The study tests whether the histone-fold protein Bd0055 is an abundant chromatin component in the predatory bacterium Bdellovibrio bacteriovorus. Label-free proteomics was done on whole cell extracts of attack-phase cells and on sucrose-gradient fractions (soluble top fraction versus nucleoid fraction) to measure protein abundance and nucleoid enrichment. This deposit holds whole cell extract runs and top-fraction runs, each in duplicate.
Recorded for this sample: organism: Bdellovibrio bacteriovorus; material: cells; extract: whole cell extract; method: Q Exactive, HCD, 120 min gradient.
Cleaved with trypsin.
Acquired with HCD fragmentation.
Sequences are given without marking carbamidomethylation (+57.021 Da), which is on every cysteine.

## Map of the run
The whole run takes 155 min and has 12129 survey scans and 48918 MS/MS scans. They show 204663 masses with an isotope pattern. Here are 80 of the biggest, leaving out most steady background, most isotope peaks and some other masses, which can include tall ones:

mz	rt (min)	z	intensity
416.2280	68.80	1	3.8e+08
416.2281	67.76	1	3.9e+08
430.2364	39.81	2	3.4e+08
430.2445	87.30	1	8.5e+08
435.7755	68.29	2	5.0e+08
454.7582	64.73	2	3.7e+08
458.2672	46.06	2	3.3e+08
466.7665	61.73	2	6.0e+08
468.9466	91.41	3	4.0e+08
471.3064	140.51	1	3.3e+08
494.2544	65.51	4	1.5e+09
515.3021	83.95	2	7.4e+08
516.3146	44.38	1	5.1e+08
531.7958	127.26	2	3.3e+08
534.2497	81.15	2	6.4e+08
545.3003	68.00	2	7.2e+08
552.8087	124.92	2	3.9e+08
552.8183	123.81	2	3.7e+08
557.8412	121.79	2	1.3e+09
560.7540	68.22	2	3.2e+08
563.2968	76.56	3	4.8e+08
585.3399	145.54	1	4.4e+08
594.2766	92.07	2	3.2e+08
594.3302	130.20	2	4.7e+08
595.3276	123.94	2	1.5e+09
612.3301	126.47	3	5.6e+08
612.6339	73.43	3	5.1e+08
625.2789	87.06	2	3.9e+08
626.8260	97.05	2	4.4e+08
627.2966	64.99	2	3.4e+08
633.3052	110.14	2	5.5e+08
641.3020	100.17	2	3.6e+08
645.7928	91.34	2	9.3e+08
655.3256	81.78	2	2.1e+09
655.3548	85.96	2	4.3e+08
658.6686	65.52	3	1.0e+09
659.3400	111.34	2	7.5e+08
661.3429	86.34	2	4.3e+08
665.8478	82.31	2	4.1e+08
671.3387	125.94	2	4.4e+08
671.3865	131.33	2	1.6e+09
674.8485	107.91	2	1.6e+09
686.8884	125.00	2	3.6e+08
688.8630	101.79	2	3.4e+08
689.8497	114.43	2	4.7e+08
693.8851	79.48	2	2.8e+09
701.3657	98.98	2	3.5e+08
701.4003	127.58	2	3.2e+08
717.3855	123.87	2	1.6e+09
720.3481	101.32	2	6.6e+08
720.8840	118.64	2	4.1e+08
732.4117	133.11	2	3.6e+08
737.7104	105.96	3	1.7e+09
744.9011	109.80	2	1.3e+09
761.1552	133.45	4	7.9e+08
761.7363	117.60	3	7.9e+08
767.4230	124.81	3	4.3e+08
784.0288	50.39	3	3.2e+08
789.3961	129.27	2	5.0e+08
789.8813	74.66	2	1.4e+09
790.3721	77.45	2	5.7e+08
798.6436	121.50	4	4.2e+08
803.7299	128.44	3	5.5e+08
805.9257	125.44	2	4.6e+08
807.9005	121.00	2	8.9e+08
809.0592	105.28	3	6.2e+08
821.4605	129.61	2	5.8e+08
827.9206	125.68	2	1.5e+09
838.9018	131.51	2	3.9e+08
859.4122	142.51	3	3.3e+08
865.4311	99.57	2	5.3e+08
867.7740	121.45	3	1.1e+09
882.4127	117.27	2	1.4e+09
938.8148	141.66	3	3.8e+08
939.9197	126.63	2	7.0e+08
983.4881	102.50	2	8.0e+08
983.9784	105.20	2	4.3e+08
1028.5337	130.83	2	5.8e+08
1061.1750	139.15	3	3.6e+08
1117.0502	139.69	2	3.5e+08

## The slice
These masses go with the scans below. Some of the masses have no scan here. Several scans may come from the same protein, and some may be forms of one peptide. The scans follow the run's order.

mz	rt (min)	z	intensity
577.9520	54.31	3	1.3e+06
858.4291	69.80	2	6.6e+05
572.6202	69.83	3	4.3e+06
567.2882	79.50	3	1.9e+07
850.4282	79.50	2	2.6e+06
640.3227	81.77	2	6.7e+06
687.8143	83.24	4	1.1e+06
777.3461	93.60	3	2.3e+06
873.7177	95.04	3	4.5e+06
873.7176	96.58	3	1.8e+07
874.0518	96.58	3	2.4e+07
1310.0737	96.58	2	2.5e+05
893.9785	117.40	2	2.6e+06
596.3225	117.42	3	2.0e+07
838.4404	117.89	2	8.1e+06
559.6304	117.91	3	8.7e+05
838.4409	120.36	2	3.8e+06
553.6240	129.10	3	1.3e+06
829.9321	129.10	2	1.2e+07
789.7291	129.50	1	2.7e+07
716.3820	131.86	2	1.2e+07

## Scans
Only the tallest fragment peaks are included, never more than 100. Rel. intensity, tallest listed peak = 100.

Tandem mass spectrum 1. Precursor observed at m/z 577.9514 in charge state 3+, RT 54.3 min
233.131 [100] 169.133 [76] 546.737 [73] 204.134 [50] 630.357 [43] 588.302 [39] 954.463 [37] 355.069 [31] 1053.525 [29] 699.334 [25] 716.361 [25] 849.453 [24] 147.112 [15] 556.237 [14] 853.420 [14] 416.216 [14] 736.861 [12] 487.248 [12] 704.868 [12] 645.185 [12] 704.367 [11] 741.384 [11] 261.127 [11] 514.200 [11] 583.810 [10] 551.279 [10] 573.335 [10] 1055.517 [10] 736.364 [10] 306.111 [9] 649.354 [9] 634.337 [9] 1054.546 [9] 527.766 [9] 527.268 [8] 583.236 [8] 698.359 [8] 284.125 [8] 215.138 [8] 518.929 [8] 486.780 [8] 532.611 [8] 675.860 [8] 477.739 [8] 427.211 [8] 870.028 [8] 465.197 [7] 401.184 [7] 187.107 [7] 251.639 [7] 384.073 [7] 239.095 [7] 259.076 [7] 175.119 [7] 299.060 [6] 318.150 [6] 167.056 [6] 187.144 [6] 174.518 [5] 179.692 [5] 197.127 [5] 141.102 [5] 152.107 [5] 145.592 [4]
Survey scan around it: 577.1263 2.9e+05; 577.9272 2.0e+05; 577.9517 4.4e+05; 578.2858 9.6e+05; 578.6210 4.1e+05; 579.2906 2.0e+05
Proposed sequence: M(+15.99)IGM(+15.99)TLVTHQTGPEGK [99%]
Source protein: Succinate--CoA ligase [ADP-forming] subunit beta (sucC, Q6MGW1)
Annotation:
* 147.11 = y1
* 204.13 = y2
* 487.25 = y5
* 588.30 = y6
* 716.36 = y7
* 853.42 = y8
* 427.21 = y8(2+)
* 954.46 = y9
* 477.74 = y9(2+)
* 1053.53 = y10
* 527.27 = y10(2+)
* 583.81 = y11(2+)
* 634.34 = y12(2+)
* 736.36 = y14(2+)
* 261.13 = b2
* 318.15 = b3
* 187.11 = y2-17
* 698.36 = y7-18
* 699.33 = y7-17
* 704.37 = y14-64(2+)
* 197.13 = b2-64
* 401.18 = b4-64
* 233.13 = a2
* 187.14 = TL-28 internal
* 215.14 = TL internal
* 284.13 = GPE internal
* 306.11 = GM(+15.99)T internal
* 527.77 = y10(2+)+i
* 704.87 = y14-64(2+)+i
* 736.86 = y14(2+)+i

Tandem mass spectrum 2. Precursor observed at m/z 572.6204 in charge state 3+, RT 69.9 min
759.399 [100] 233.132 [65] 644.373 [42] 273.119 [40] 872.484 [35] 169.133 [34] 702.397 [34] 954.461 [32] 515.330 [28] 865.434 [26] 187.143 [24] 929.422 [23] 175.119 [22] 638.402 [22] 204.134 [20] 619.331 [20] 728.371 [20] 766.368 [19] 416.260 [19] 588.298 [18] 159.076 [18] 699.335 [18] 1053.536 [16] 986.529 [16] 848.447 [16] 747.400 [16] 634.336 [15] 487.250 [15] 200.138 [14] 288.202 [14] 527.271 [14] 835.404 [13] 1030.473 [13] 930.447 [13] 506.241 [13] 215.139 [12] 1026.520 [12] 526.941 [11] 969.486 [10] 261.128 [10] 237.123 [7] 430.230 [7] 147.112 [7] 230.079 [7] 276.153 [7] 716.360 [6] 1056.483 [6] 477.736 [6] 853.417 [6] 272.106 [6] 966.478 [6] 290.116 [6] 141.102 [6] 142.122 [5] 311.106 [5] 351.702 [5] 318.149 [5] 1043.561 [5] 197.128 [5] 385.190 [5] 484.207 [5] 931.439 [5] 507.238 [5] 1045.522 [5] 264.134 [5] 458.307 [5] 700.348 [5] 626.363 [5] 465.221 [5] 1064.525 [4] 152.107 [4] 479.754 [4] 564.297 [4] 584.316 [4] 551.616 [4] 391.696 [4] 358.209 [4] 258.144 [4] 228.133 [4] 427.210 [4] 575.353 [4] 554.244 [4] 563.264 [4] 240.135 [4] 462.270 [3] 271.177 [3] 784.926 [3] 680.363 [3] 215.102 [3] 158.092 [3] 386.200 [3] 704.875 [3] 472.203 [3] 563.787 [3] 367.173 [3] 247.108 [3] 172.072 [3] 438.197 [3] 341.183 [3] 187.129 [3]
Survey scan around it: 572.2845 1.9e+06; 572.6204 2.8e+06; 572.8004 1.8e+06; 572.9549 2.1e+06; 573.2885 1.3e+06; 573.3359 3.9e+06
Compared with scan 1, this peptide measures about 15.99 Da lighter. The peaks in common include that scan's y7, y8, y8(2+), y9, y9(2+), y10, y10(2+) and y12(2+). Moved by the same mass, divided by the ion's charge: scan 1's y14(2+) to 728.37.
Proposed sequence: M(+15.99)IGMTLVTHQTGPEGK [99%]
Source protein: Succinate--CoA ligase [ADP-forming] subunit beta (sucC, Q6MGW1)
Annotation:
* 147.11 = y1
* 204.13 = y2
* 430.23 = y4
* 487.25 = y5
* 588.30 = y6
* 716.36 = y7
* 853.42 = y8
* 427.21 = y8(2+)
* 954.46 = y9
* 477.74 = y9(2+)
* 1053.54 = y10
* 527.27 = y10(2+)
* 634.34 = y12(2+)
* 728.37 = y14(2+)
* 261.13 = b2
* 318.15 = b3
* 699.34 = y7-17
* 835.40 = y8-18
* 197.13 = b2-64
* 385.19 = b4-64
* 233.13 = a2
* 272.11 = GMT-18 internal
* 290.12 = GMT internal
* 367.17 = THQ internal
Looks chimeric with: TGNLDEVQIR, charge 2, m/z 572.80; its peaks: b2 159.08, y1 175.12, b3 273.12, y2 288.20, b4 386.20, y3 416.26, y4 515.33, y5 644.37, y6 759.40, y7 872.48, y8 986.53

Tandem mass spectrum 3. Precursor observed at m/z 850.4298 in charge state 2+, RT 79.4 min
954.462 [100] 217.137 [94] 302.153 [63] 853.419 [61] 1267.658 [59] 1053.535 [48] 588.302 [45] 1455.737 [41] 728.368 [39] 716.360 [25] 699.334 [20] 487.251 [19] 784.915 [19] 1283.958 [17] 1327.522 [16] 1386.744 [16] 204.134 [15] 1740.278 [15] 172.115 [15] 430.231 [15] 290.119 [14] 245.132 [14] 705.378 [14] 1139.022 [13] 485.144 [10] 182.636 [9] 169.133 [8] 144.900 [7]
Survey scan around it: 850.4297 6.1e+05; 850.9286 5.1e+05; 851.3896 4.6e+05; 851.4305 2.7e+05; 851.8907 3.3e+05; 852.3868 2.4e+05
Compared with scan 2, this peptide measures about 15.99 Da lighter. The peaks in common include that scan's y4, y5, y6, y7, y8, y9, y10 and y14(2+). Moved by the same mass: scan 2's b2 to 245.13, b3 to 302.15.
Proposed sequence: MIGMTLVTHQTGPEGK [99%]
Source protein: Succinate--CoA ligase [ADP-forming] subunit beta (sucC, Q6MGW1)
Annotation:
* 204.13 = y2
* 430.23 = y4
* 487.25 = y5
* 588.30 = y6
* 716.36 = y7
* 853.42 = y8
* 954.46 = y9
* 1053.54 = y10
* 1267.66 = y12
* 1455.74 = y14
* 728.37 = y14(2+)
* 784.92 = y15(2+)
* 245.13 = b2
* 302.15 = b3
* 699.33 = y7-17
* 217.14 = a2
* 290.12 = GMT internal

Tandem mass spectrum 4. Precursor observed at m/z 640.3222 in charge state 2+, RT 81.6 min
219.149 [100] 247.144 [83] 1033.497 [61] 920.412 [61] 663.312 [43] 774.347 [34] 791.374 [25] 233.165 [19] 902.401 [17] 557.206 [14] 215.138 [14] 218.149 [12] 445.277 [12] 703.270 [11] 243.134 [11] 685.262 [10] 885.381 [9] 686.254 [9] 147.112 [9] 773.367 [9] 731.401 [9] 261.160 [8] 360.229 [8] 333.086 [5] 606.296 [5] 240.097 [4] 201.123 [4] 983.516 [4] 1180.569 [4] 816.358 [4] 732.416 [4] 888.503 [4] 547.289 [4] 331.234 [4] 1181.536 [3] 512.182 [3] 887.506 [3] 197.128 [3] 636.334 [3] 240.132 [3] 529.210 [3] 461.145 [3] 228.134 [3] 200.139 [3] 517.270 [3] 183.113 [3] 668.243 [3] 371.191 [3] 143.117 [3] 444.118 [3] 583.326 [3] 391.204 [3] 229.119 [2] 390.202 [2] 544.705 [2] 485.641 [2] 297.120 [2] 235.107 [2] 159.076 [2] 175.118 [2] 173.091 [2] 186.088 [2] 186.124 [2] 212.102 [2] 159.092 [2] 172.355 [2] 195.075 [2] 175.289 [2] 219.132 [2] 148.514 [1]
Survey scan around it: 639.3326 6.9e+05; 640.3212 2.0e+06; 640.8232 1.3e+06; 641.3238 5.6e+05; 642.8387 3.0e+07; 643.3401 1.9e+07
Proposed sequence: VFIEQGCN(+0.98)IAK [95%]
Source protein: Succinate--CoA ligase [ADP-forming] subunit beta (sucC, Q6MGW1)
Annotation:
* 147.11 = y1
* 218.15 = y2
* 331.23 = y3
* 606.30 = y5
* 663.31 = y6
* 791.37 = y7
* 920.41 = y8
* 1033.50 = y9
* 1180.57 = y10
* 247.14 = b2
* 360.23 = b3
* 200.14 = y2-18
* 201.12 = y2-17
* 774.35 = y7-17
* 902.40 = y8-18
* 816.36 = b7-18
* 219.15 = a2
* 186.09 = QG internal
* 215.14 = IE-28 internal
* 229.12 = N(+0.98)I internal
* 233.17 = FI-28 internal
* 243.13 = IE internal
* 261.16 = FI internal
* 333.09 = GCN(+0.98) internal
* 371.19 = IEQ internal
* 390.20 = FIE internal
* 461.15 = QGCN(+0.98) internal

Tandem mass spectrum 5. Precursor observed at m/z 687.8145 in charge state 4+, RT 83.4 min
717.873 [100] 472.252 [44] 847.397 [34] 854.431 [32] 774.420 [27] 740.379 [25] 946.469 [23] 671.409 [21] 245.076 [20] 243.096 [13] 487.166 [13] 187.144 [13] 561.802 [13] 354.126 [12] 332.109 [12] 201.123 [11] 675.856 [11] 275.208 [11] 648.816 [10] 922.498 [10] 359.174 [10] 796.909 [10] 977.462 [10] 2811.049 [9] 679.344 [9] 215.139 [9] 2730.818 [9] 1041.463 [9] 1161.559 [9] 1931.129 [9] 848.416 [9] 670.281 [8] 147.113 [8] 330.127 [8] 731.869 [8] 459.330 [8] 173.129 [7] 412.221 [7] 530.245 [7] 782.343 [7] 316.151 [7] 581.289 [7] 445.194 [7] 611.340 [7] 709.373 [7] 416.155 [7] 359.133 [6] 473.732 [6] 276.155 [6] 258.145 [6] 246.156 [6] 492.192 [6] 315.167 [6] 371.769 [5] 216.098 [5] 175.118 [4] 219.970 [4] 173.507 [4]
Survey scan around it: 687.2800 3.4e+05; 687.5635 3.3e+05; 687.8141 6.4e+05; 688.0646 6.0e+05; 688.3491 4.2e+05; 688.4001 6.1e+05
Proposed sequence: AAMM(+15.99)ASSEGGMDIEEVAEHNPDAIKK picked at isotope +1 [45%]; AAM(+15.99)MASSEGGMDIEEVAEHNPDAIKK picked at isotope +1 [35%]; AAMMASSEGGM(+15.99)DIEEVAEHNPDAIKK picked at isotope +1 [5%]
Localization is not certain.
Source protein: Succinate--CoA ligase [ADP-forming] subunit beta (sucC, Q6MGW1)
Annotation for the first candidate:
* 147.11 = y1
* 275.21 = y2
* 459.33 = y4
* 671.41 = y6
* 922.50 = y8
* 561.80 = y10(2+)
* 611.34 = y11(2+)
* 675.86 = y12(2+)
* 740.38 = y13(2+)
* 796.91 = y14(2+)
* 854.43 = y15(2+)
* 492.19 = b5
* 731.87 = y13-17(2+)

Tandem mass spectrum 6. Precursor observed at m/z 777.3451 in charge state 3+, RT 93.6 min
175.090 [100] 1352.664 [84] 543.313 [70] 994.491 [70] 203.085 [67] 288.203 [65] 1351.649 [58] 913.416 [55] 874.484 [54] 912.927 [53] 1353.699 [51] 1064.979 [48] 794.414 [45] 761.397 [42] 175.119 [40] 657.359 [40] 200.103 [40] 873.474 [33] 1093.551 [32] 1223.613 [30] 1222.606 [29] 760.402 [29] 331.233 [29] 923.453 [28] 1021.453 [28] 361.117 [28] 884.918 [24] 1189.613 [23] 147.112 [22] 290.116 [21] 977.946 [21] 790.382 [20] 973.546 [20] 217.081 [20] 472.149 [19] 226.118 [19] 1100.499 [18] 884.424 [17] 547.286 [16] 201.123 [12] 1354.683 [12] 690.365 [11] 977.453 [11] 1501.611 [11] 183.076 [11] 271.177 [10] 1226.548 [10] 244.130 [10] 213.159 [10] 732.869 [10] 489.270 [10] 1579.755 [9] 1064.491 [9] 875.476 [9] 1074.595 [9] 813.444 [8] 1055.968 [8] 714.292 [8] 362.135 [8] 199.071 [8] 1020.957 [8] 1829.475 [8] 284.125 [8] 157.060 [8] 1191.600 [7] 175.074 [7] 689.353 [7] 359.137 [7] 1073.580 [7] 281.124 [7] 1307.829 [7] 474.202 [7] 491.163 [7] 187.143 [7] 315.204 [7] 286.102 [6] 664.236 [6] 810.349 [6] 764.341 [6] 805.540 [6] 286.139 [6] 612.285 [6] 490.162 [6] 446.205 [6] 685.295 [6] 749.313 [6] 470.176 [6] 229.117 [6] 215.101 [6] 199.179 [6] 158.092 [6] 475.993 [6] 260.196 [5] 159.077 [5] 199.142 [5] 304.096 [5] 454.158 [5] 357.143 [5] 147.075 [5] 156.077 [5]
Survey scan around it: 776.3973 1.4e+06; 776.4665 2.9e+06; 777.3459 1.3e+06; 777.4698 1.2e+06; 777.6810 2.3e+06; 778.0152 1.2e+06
Proposed sequence: MASSEGGMDIEEVAEHNPDAIK [99%]
Source protein: Succinate--CoA ligase [ADP-forming] subunit beta (sucC, Q6MGW1)
Annotation:
* 147.11 = y1
* 260.20 = y2
* 331.23 = y3
* 543.31 = y5
* 657.36 = y6
* 794.41 = y7
* 923.45 = y8
* 994.49 = y9
* 1093.55 = y10
* 547.29 = y10(2+)
* 1222.61 = y11
* 1351.65 = y12
* 732.87 = y13(2+)
* 1579.76 = y14
* 790.38 = y14(2+)
* 884.42 = y16(2+)
* 912.93 = y17(2+)
* 977.45 = y18(2+)
* 1020.96 = y19(2+)
* 1064.49 = y20(2+)
* 203.09 = b2
* 290.12 = b3
* 1055.97 = y20-17(2+)
* 359.14 = b4-18
* 175.09 = a2
* 159.08 = AS internal
* 199.07 = SE-18 internal
* 201.12 = DI-28 internal
* 217.08 = SE internal
* 229.12 = DI internal
* 284.13 = PDA internal
* 304.10 = GMD internal
* 361.12 = GGMD internal
* 884.92 = y16(2+)+i
* 977.95 = y18(2+)+i
* 1223.61 = y11+i
* 1352.66 = y12+i

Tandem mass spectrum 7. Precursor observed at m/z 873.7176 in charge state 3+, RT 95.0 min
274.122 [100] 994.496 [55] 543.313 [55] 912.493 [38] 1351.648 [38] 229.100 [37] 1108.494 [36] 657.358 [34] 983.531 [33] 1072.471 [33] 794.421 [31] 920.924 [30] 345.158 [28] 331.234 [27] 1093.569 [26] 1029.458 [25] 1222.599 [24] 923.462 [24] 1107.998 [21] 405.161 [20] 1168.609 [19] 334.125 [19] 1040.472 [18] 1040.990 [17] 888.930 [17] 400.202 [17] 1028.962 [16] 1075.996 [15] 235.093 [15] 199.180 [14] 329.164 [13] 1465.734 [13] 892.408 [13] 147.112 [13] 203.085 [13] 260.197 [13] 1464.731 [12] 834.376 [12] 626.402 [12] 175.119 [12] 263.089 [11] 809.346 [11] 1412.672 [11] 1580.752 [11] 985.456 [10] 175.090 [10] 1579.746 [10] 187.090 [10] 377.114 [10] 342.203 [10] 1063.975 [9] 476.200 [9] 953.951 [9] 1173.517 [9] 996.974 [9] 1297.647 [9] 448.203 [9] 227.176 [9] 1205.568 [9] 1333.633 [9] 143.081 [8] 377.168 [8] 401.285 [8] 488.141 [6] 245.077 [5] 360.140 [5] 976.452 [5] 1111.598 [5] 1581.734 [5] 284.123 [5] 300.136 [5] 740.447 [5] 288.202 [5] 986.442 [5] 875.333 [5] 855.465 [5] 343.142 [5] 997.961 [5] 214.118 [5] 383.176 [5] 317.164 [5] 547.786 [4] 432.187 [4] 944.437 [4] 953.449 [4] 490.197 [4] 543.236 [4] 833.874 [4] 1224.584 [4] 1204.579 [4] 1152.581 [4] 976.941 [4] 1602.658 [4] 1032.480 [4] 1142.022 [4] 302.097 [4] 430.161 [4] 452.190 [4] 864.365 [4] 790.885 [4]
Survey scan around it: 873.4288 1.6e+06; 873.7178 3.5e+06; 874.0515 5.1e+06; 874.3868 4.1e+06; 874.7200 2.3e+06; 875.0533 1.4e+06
Against scan 6, the neutral mass is about 289.12 Da heavier. The peaks in common include that scan's y6, y7, y8, y9, y10, y11, y12 and y14. Moved by the same mass, divided by the ion's charge: scan 6's y16(2+) to 1028.96 (y19(2+) here).
Proposed sequence: AAMMASSEGGM(+15.99)DIEEVAEHNPDAIK [99%]
Source protein: Succinate--CoA ligase [ADP-forming] subunit beta (sucC, Q6MGW1)
Annotation:
* 147.11 = y1
* 260.20 = y2
* 331.23 = y3
* 543.31 = y5
* 657.36 = y6
* 794.42 = y7
* 923.46 = y8
* 994.50 = y9
* 1093.57 = y10
* 1222.60 = y11
* 1351.65 = y12
* 1464.73 = y13
* 1579.75 = y14
* 892.41 = y16(2+)
* 920.92 = y17(2+)
* 985.46 = y18(2+)
* 1028.96 = y19(2+)
* 1072.47 = y20(2+)
* 1108.00 = y21(2+)
* 1173.52 = y22(2+)
* 143.08 = b2
* 274.12 = b3
* 405.16 = b4
* 476.20 = b5
* 1204.58 = y11-18
* 1205.57 = y11-17
* 1333.63 = y12-18
* 888.93 = y17-64(2+)
* 953.45 = y18-64(2+)
* 976.45 = y18-18(2+)
* 976.94 = y18-17(2+)
* 1040.47 = y20-64(2+)
* 1063.98 = y20-17(2+)
* 1076.00 = y21-64(2+)
* 875.33 = b10-18
* 377.17 = a4
* 448.20 = a5
* 175.09 = AM-28 internal
* 203.09 = AM internal
* 235.09 = MM-28 internal
* 263.09 = MM internal
* 284.12 = PDA internal
* 334.13 = AMM internal
* 377.11 = GGM(+15.99)D internal
* 452.19 = AEHN internal
* 953.95 = y18-64(2+)+i
* 1029.46 = y19(2+)+i
* 1108.49 = y21(2+)+i
* 1465.73 = y13+i
* 1580.75 = y14+i

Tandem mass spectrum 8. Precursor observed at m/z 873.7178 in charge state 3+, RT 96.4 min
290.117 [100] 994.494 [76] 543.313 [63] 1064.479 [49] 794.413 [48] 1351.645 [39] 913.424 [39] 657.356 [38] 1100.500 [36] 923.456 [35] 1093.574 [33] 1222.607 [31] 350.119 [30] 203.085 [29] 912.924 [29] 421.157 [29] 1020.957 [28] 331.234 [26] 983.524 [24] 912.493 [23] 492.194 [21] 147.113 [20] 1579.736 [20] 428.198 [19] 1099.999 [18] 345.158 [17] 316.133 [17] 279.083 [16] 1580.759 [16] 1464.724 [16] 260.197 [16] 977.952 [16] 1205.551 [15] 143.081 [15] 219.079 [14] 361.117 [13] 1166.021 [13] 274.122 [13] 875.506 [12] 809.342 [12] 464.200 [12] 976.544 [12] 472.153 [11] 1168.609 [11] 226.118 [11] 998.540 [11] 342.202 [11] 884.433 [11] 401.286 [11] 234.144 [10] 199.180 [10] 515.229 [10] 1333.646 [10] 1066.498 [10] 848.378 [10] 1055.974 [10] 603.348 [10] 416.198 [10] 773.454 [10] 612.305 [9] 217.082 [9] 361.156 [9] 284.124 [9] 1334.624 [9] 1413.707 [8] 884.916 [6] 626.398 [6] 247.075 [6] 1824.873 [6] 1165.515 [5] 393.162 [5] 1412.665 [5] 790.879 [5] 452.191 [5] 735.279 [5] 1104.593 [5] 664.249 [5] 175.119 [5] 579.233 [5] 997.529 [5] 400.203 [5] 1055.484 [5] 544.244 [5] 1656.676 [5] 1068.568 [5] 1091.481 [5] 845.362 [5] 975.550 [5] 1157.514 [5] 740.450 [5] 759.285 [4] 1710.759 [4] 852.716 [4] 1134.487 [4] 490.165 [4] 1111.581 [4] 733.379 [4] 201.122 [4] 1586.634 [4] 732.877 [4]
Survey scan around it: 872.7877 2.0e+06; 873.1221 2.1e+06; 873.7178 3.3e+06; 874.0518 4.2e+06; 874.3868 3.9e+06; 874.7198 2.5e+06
Same precursor as scan 7. A modification may sit on another residue here, which would move the fragments between the two sites. Recurring here: that scan's y6, y7, y8, y9, y10, y11, y12 and y13.
Proposed sequence: AAM(+15.99)MASSEGGMDIEEVAEHNPDAIK [90%]; AAMM(+15.99)ASSEGGMDIEEVAEHNPDAIK [10%]
Localization is not certain.
Source protein: Succinate--CoA ligase [ADP-forming] subunit beta (sucC, Q6MGW1)
Annotation for the first candidate:
* 147.11 = y1
* 260.20 = y2
* 331.23 = y3
* 543.31 = y5
* 657.36 = y6
* 794.41 = y7
* 923.46 = y8
* 994.49 = y9
* 1093.57 = y10
* 1222.61 = y11
* 1351.65 = y12
* 1464.72 = y13
* 732.88 = y13(2+)
* 912.92 = y17(2+)
* 1020.96 = y19(2+)
* 1064.48 = y20(2+)
* 1100.00 = y21(2+)
* 1165.52 = y22(2+)
* 143.08 = b2
* 290.12 = b3
* 421.16 = b4
* 492.19 = b5
* 579.23 = b6
* 1333.65 = y12-18
* 1334.62 = y12-17
* 1055.97 = y20-17(2+)
* 1091.48 = y21-17(2+)
* 226.12 = b3-64
* 428.20 = b5-64
* 515.23 = b6-64
* 393.16 = a4
* 464.20 = a5
* 203.09 = MA internal
* 217.08 = SE internal
* 219.08 = AM(+15.99) internal
* 247.08 = MD internal
* 279.08 = M(+15.99)M internal
* 284.12 = PDA internal
* 350.12 = AM(+15.99)M internal
* 361.12 = GGMD internal
* 452.19 = AEHN internal
* 733.38 = y13(2+)+i
* 913.42 = y17(2+)+i
* 1100.50 = y21(2+)+i
* 1166.02 = y22(2+)+i

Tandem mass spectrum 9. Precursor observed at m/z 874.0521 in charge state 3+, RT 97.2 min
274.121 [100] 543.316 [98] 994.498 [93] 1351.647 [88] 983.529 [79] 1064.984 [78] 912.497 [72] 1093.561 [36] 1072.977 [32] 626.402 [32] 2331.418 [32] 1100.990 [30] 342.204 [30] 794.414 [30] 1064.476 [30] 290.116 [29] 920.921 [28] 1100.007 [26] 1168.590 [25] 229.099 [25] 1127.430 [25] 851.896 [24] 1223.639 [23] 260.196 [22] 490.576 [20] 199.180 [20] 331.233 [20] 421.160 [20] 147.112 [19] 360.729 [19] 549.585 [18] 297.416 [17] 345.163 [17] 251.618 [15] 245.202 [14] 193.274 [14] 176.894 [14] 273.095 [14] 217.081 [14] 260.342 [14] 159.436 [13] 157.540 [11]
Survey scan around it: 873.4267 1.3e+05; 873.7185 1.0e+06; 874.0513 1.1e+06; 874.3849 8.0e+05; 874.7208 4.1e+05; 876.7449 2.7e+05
Proposed sequence: AAMM(+15.99)ASSEGGMDIEEVAEHNPDAIK picked at isotope +1 [50%]; AAM(+15.99)MASSEGGMDIEEVAEHNPDAIK picked at isotope +1 [35%]
Localization is not certain.
Source protein: Succinate--CoA ligase [ADP-forming] subunit beta (sucC, Q6MGW1)
Annotation for the first candidate:
* 147.11 = y1
* 260.20 = y2
* 331.23 = y3
* 543.32 = y5
* 794.41 = y7
* 994.50 = y9
* 1093.56 = y10
* 1351.65 = y12
* 1064.48 = y20(2+)
* 274.12 = b3
* 421.16 = b4
* 217.08 = SE internal
* 1064.98 = y20(2+)+i

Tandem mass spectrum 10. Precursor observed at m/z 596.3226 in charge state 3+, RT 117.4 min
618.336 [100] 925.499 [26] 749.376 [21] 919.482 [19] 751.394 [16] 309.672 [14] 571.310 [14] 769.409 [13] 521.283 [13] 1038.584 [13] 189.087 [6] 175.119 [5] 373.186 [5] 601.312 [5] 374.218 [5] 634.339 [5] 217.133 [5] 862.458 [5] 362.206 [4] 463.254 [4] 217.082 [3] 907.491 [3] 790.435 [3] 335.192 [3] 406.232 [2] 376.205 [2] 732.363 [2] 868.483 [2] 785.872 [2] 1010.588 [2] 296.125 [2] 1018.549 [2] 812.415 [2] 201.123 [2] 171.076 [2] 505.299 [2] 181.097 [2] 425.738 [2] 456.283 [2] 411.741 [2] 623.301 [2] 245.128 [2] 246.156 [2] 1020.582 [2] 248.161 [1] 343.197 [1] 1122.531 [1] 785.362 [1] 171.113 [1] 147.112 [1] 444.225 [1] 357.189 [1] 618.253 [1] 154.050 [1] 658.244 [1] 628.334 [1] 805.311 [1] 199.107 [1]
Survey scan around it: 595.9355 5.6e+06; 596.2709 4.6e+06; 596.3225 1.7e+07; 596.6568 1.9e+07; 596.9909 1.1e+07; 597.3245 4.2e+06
Proposed sequence: KVDIDPTVGLMPFQAR [99%]
Source protein: Succinate--CoA ligase [ADP-forming] subunit beta (sucC, Q6MGW1)
Annotation:
* 175.12 = y1
* 246.16 = y2
* 374.22 = y3
* 521.28 = y4
* 618.34 = y5
* 309.67 = y5(2+)
* 749.38 = y6
* 862.46 = y7
* 919.48 = y8
* 1018.55 = y9
* 343.20 = b3
* 456.28 = b4
* 571.31 = b5
* 769.41 = b7
* 868.48 = b8
* 925.50 = b9
* 463.25 = b9(2+)
* 1038.58 = b10
* 357.19 = y3-17
* 601.31 = y5-17
* 751.39 = b7-18
* 376.21 = b7-18(2+)
* 425.74 = b8-18(2+)
* 907.49 = b9-18
* 1020.58 = b10-18
* 1010.59 = a10
* 171.11 = GL internal
* 181.10 = PT-18 internal
* 199.11 = PT internal
* 201.12 = TV internal
* 217.13 = PF-28 internal
* 245.13 = PF internal
* 373.19 = PFQ internal
* 444.23 = PFQA internal

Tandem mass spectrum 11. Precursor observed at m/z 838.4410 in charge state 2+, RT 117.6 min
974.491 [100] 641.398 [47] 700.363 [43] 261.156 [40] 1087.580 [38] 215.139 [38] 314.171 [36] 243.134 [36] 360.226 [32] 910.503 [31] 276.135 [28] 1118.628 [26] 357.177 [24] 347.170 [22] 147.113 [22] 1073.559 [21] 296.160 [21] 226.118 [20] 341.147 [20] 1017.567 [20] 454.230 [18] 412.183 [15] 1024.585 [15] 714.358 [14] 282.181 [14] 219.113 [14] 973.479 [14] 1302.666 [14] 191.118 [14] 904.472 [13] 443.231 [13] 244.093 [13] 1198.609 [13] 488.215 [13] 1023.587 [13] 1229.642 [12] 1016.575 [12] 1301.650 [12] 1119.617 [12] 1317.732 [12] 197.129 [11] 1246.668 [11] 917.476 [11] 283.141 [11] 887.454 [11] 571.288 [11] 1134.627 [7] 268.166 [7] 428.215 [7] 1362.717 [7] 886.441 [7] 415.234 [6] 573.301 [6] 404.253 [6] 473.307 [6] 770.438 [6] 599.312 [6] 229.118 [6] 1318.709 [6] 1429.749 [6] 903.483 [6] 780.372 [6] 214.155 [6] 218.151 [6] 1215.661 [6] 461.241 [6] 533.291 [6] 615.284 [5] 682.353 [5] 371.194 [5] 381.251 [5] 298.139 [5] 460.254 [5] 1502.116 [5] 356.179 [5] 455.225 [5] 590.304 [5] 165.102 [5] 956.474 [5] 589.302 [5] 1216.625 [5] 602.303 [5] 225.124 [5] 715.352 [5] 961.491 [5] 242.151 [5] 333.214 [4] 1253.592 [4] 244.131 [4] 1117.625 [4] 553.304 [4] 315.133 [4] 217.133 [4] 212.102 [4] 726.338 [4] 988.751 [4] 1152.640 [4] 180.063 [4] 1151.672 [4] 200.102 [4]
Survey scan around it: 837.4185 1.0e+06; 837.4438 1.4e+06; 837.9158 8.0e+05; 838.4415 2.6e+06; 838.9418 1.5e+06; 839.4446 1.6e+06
Proposed sequence: ELAFQIGM(+15.99)EPAIVNK [99%]
Source protein: Succinate--CoA ligase [ADP-forming] subunit beta (sucC, Q6MGW1)
Annotation:
* 147.11 = y1
* 261.16 = y2
* 360.23 = y3
* 473.31 = y4
* 641.40 = y6
* 770.44 = y7
* 917.48 = y8
* 974.49 = y9
* 1087.58 = y10
* 1362.72 = y12
* 243.13 = b2
* 314.17 = b3
* 461.24 = b4
* 589.30 = b5
* 244.13 = y2-17
* 910.50 = y9-64
* 1023.59 = y10-64
* 1198.61 = y11-17
* 599.31 = y11-18(2+)
* 225.12 = b2-18
* 296.16 = b3-18
* 443.23 = b4-18
* 571.29 = b5-18
* 215.14 = a2
* 282.18 = PAI internal
* 298.14 = EPA internal
* 347.17 = AFQ internal
* 381.25 = PAIV internal
* 460.25 = LAFQ internal
* 1024.59 = y10-64+i
Looks chimeric with: FPQDIVSWPGQEAAK, charge 2, m/z 836.92; its peaks: y2 218.15, b4 488.22, b6 700.36, y8 886.44, b8 973.48

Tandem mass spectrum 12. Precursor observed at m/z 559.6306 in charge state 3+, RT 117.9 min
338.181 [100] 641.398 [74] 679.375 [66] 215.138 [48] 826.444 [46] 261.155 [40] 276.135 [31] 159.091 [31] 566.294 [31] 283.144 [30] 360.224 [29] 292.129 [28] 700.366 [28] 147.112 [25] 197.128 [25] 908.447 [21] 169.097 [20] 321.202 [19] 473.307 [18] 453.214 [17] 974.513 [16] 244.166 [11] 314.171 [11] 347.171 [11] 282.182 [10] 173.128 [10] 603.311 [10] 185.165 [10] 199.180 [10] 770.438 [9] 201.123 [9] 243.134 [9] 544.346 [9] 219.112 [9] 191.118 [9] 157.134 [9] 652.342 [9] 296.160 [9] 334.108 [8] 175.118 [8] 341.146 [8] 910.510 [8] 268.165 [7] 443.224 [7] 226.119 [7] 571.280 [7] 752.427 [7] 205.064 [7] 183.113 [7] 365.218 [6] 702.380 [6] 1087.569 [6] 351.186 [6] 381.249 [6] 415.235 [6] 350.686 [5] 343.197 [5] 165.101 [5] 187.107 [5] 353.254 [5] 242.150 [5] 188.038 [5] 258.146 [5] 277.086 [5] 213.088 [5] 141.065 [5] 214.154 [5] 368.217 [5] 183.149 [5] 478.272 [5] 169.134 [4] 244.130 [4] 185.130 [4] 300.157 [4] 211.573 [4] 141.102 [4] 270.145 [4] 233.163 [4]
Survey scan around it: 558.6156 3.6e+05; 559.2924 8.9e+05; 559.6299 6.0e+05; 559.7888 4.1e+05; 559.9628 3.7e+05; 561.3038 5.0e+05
Proposed sequence: ELAFQIGM(+15.99)EPAIVNK picked at isotope +1 [99%]
Source protein: Succinate--CoA ligase [ADP-forming] subunit beta (sucC, Q6MGW1)
Annotation:
* 147.11 = y1
* 261.16 = y2
* 360.22 = y3
* 473.31 = y4
* 544.35 = y5
* 641.40 = y6
* 321.20 = y6(2+)
* 770.44 = y7
* 243.13 = b2
* 314.17 = b3
* 702.38 = b6
* 244.13 = y2-17
* 343.20 = y3-17
* 752.43 = y7-18
* 296.16 = b3-18
* 443.22 = b4-18
* 215.14 = a2
* 282.18 = PAI internal
* 334.11 = GM(+15.99)E internal
* 347.17 = AFQ internal
* 381.25 = PAIV internal

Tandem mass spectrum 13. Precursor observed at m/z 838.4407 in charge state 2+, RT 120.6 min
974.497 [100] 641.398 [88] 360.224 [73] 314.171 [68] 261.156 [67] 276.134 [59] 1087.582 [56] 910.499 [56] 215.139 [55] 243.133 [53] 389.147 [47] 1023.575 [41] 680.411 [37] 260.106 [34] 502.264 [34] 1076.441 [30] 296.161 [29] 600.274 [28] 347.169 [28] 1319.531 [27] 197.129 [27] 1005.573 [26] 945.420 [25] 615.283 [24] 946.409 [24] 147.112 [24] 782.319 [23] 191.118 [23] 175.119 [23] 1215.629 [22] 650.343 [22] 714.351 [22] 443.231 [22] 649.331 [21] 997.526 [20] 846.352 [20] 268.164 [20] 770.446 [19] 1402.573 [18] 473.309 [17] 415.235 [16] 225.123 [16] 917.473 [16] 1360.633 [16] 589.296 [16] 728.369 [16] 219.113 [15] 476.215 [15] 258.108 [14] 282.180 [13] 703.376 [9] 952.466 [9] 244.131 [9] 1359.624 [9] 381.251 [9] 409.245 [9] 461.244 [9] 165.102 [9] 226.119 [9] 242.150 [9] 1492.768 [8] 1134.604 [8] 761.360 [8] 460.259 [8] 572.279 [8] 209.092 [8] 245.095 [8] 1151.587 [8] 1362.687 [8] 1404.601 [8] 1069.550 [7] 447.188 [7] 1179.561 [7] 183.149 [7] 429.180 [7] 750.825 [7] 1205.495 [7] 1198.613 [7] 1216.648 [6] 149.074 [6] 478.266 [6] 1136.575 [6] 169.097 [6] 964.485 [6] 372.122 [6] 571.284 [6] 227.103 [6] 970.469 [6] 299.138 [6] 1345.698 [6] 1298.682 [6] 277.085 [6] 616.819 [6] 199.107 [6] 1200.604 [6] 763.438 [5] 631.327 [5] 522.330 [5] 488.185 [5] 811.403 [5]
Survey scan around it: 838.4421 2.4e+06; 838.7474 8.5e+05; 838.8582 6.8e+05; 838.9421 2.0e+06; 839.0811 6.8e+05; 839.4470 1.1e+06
The same precursor as scan 11, but 3 min later. Shared peaks include scan 11's y2, y3, y4, y6, y7, y8, y9 and y10.
Proposed sequence: ELAFQIGM(+15.99)EPAIVNK [99%]
Source protein: Succinate--CoA ligase [ADP-forming] subunit beta (sucC, Q6MGW1)
Annotation:
* 147.11 = y1
* 261.16 = y2
* 360.22 = y3
* 473.31 = y4
* 641.40 = y6
* 770.45 = y7
* 917.47 = y8
* 974.50 = y9
* 1087.58 = y10
* 1215.63 = y11
* 243.13 = b2
* 314.17 = b3
* 461.24 = b4
* 589.30 = b5
* 244.13 = y2-17
* 910.50 = y9-64
* 1198.61 = y11-17
* 1345.70 = y12-17
* 225.12 = b2-18
* 296.16 = b3-18
* 443.23 = b4-18
* 571.28 = b5-18
* 572.28 = b5-17
* 215.14 = a2
* 169.10 = PA internal
* 191.12 = AF-28 internal
* 199.11 = EP-28 internal
* 209.09 = EP-18 internal
* 219.11 = AF internal
* 227.10 = EP internal
* 242.15 = QI internal
* 276.13 = FQ internal
* 277.09 = M(+15.99)E internal
* 282.18 = PAI internal
* 347.17 = AFQ internal
* 381.25 = PAIV internal
* 447.19 = IGM(+15.99)E internal

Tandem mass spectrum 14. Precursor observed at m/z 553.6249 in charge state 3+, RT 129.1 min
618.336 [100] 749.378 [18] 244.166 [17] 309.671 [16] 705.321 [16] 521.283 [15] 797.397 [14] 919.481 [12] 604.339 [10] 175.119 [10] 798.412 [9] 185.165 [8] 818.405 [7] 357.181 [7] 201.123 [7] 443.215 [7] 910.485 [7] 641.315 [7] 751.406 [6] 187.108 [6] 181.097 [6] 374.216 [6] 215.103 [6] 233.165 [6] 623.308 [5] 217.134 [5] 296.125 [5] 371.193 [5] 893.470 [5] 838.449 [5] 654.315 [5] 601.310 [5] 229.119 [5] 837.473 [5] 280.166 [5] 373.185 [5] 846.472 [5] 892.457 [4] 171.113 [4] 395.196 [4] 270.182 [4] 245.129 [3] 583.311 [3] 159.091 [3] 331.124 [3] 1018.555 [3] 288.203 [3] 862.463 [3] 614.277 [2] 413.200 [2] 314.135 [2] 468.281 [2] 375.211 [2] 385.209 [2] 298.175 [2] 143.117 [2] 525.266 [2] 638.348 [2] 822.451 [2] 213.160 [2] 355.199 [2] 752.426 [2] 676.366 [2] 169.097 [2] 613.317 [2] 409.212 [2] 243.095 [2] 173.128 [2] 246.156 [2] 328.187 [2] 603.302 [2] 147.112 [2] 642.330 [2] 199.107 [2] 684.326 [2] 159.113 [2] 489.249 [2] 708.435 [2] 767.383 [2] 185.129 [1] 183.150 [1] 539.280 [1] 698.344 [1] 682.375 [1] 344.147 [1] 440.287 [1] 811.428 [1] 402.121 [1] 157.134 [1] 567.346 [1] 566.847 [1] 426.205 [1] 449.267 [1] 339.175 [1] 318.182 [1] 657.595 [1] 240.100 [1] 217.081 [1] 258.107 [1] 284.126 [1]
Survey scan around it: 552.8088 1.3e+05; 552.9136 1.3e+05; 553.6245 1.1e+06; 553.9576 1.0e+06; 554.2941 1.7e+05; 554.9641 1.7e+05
Relative to scan 10, this peptide measures about 128.09 Da lighter. Recurring here: that scan's y3, y4, y5, y5(2+), y6, y7, y8 and y9. Moved by the same mass: that scan's b3 to 215.10 (b2 here), b4 to 328.19 (b3 here), b5 to 443.22 (b4 here), b7 to 641.32 (b6 here), b9 to 797.40 (b8 here).
Proposed sequence: VDIDPTVGLMPFQAR [99%]
Source protein: Succinate--CoA ligase [ADP-forming] subunit beta (sucC, Q6MGW1)
Annotation:
* 175.12 = y1
* 246.16 = y2
* 374.22 = y3
* 521.28 = y4
* 618.34 = y5
* 309.67 = y5(2+)
* 749.38 = y6
* 862.46 = y7
* 919.48 = y8
* 1018.56 = y9
* 215.10 = b2
* 328.19 = b3
* 443.22 = b4
* 641.32 = b6
* 797.40 = b8
* 910.49 = b9
* 601.31 = y5-17
* 623.31 = b6-18
* 187.11 = a2
* 613.32 = a6
* 143.12 = GL-28 internal
* 171.11 = GL internal
* 173.13 = TV-28 internal
* 181.10 = PT-18 internal
* 199.11 = PT internal
* 201.12 = TV internal
* 217.13 = PF-28 internal
* 229.12 = DI internal
* 245.13 = PF internal
* 270.18 = VGL internal
* 280.17 = PTV-18 internal
* 296.13 = DPT-18 internal
* 298.18 = PTV internal
* 314.14 = DPT internal
* 344.15 = DID internal
* 355.20 = PTVG internal
* 373.19 = PFQ internal
* 413.20 = DPTV internal
* 468.28 = PTVGL internal

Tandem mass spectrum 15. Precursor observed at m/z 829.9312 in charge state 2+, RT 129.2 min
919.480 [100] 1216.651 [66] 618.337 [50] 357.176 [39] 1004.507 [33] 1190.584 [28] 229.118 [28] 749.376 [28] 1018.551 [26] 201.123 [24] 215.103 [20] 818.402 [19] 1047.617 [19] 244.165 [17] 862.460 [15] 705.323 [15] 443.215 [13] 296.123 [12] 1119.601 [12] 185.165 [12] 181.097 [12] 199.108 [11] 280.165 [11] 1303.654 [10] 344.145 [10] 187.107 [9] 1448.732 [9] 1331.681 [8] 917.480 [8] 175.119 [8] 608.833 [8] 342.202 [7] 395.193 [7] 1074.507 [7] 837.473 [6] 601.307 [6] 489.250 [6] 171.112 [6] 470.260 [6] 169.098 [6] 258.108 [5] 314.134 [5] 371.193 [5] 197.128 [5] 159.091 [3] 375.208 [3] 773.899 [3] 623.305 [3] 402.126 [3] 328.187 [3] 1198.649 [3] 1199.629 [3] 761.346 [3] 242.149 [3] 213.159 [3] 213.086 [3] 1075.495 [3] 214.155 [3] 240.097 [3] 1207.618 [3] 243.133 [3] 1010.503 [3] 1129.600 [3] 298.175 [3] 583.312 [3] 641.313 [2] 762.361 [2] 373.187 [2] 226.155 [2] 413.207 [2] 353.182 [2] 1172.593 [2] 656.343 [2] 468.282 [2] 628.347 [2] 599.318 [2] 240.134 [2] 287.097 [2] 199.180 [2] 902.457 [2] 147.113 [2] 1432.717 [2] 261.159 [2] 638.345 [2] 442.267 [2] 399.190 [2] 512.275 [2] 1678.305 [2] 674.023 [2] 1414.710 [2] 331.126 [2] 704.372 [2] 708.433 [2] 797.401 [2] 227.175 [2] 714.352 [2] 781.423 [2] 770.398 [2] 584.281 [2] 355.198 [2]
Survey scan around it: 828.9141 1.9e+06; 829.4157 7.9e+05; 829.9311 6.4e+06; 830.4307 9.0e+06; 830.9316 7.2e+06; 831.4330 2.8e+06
Same neutral mass as scan 14, in a different charge state and at about the same time. Recurring here: scan 14's b6, b8, y1, y5, y6, y7, y8 and y9.
Proposed sequence: VDIDPTVGLMPFQAR [99%]
Source protein: Succinate--CoA ligase [ADP-forming] subunit beta (sucC, Q6MGW1)
Annotation:
* 175.12 = y1
* 618.34 = y5
* 749.38 = y6
* 862.46 = y7
* 919.48 = y8
* 1018.55 = y9
* 1119.60 = y10
* 1216.65 = y11
* 608.83 = y11(2+)
* 1331.68 = y12
* 215.10 = b2
* 328.19 = b3
* 443.22 = b4
* 641.31 = b6
* 797.40 = b8
* 601.31 = y5-17
* 902.46 = y8-17
* 1198.65 = y11-18
* 1199.63 = y11-17
* 623.31 = b6-18
* 187.11 = a2
* 171.11 = GL internal
* 181.10 = PT-18 internal
* 199.11 = PT internal
* 201.12 = TV internal
* 213.09 = DP internal
* 229.12 = DI internal
* 280.17 = PTV-18 internal
* 296.12 = DPT-18 internal
* 298.18 = PTV internal
* 314.13 = DPT internal
* 344.15 = DID internal
* 355.20 = PTVG internal
* 373.19 = PFQ internal
* 468.28 = PTVGL internal
* 489.25 = LMPF internal
* 599.32 = PTVGLM internal

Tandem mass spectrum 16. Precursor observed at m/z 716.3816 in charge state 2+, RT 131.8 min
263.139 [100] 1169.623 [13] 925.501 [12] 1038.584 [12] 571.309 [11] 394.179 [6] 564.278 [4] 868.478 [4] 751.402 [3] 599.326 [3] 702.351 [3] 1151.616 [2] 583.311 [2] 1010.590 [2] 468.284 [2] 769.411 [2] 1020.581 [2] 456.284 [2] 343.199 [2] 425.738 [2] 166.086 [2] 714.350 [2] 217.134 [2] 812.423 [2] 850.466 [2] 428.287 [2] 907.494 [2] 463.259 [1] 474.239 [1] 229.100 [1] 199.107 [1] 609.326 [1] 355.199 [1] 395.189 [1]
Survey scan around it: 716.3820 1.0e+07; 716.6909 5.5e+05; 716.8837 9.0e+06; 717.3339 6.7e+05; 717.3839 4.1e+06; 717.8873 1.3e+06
Compared with scan 10, this peptide measures about 355.20 Da lighter. The peaks in common include that scan's b3, b4, b5, b7, b8, b9, b9(2+) and b10. Moved by the same mass: that scan's y4 to 166.09 (y1 here), y5 to 263.14 (y2 here), y6 to 394.18 (y3 here), y8 to 564.28 (y5 here).
Proposed sequence: KVDIDPTVGLMPF [99%]
Source protein: Succinate--CoA ligase [ADP-forming] subunit beta (sucC, Q6MGW1)
Annotation:
* 166.09 = y1
* 263.14 = y2
* 394.18 = y3
* 564.28 = y5
* 343.20 = b3
* 456.28 = b4
* 571.31 = b5
* 769.41 = b7
* 868.48 = b8
* 925.50 = b9
* 463.26 = b9(2+)
* 1038.58 = b10
* 1169.62 = b11
* 751.40 = b7-18
* 850.47 = b8-18
* 425.74 = b8-18(2+)
* 907.49 = b9-18
* 1020.58 = b10-18
* 1151.62 = b11-18
* 428.29 = a4
* 1010.59 = a10
* 199.11 = PT internal
* 229.10 = MP internal
* 355.20 = PTVG internal
* 468.28 = PTVGL internal
* 599.33 = PTVGLM internal

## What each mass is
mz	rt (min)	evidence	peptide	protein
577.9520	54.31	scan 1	M(+15.99)IGM(+15.99)TLVTHQTGPEGK	sucC
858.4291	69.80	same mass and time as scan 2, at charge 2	M(+15.99)IGMTLVTHQTGPEGK	sucC
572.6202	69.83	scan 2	M(+15.99)IGMTLVTHQTGPEGK	sucC
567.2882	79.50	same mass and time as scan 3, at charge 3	MIGMTLVTHQTGPEGK	sucC
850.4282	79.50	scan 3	MIGMTLVTHQTGPEGK	sucC
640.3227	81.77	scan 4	VFIEQGCN(+0.98)IAK	sucC
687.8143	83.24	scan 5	AAMM(+15.99)ASSEGGMDIEEVAEHNPDAIKK picked at isotope +1 (site uncertain)	sucC
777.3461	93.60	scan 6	MASSEGGMDIEEVAEHNPDAIK	sucC
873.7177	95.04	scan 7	AAMMASSEGGM(+15.99)DIEEVAEHNPDAIK	sucC
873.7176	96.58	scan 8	AAM(+15.99)MASSEGGMDIEEVAEHNPDAIK (site uncertain)	sucC
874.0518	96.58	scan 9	AAMM(+15.99)ASSEGGMDIEEVAEHNPDAIK picked at isotope +1 (site uncertain)	sucC
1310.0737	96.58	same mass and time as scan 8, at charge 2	AAM(+15.99)MASSEGGMDIEEVAEHNPDAIK (site uncertain)	sucC
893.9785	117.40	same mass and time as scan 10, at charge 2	KVDIDPTVGLMPFQAR	sucC
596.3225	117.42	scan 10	KVDIDPTVGLMPFQAR	sucC
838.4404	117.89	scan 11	ELAFQIGM(+15.99)EPAIVNK	sucC
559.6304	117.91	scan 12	ELAFQIGM(+15.99)EPAIVNK picked at isotope +1	sucC
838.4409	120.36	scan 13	ELAFQIGM(+15.99)EPAIVNK	sucC
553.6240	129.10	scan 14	VDIDPTVGLMPFQAR	sucC
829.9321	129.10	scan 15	VDIDPTVGLMPFQAR	sucC
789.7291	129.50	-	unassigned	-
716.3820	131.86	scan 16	KVDIDPTVGLMPF	sucC

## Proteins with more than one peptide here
- Scans 1, 2, 3, 4, 5, 6, 7, 8, 9, 10, 11, 12, 13, 14, 15 and 16: 9 peptides of Succinate--CoA ligase [ADP-forming] subunit beta (sucC, Q6MGW1). These scans cover residues 76-91, 96-106 and 121-176 of its 387 residues.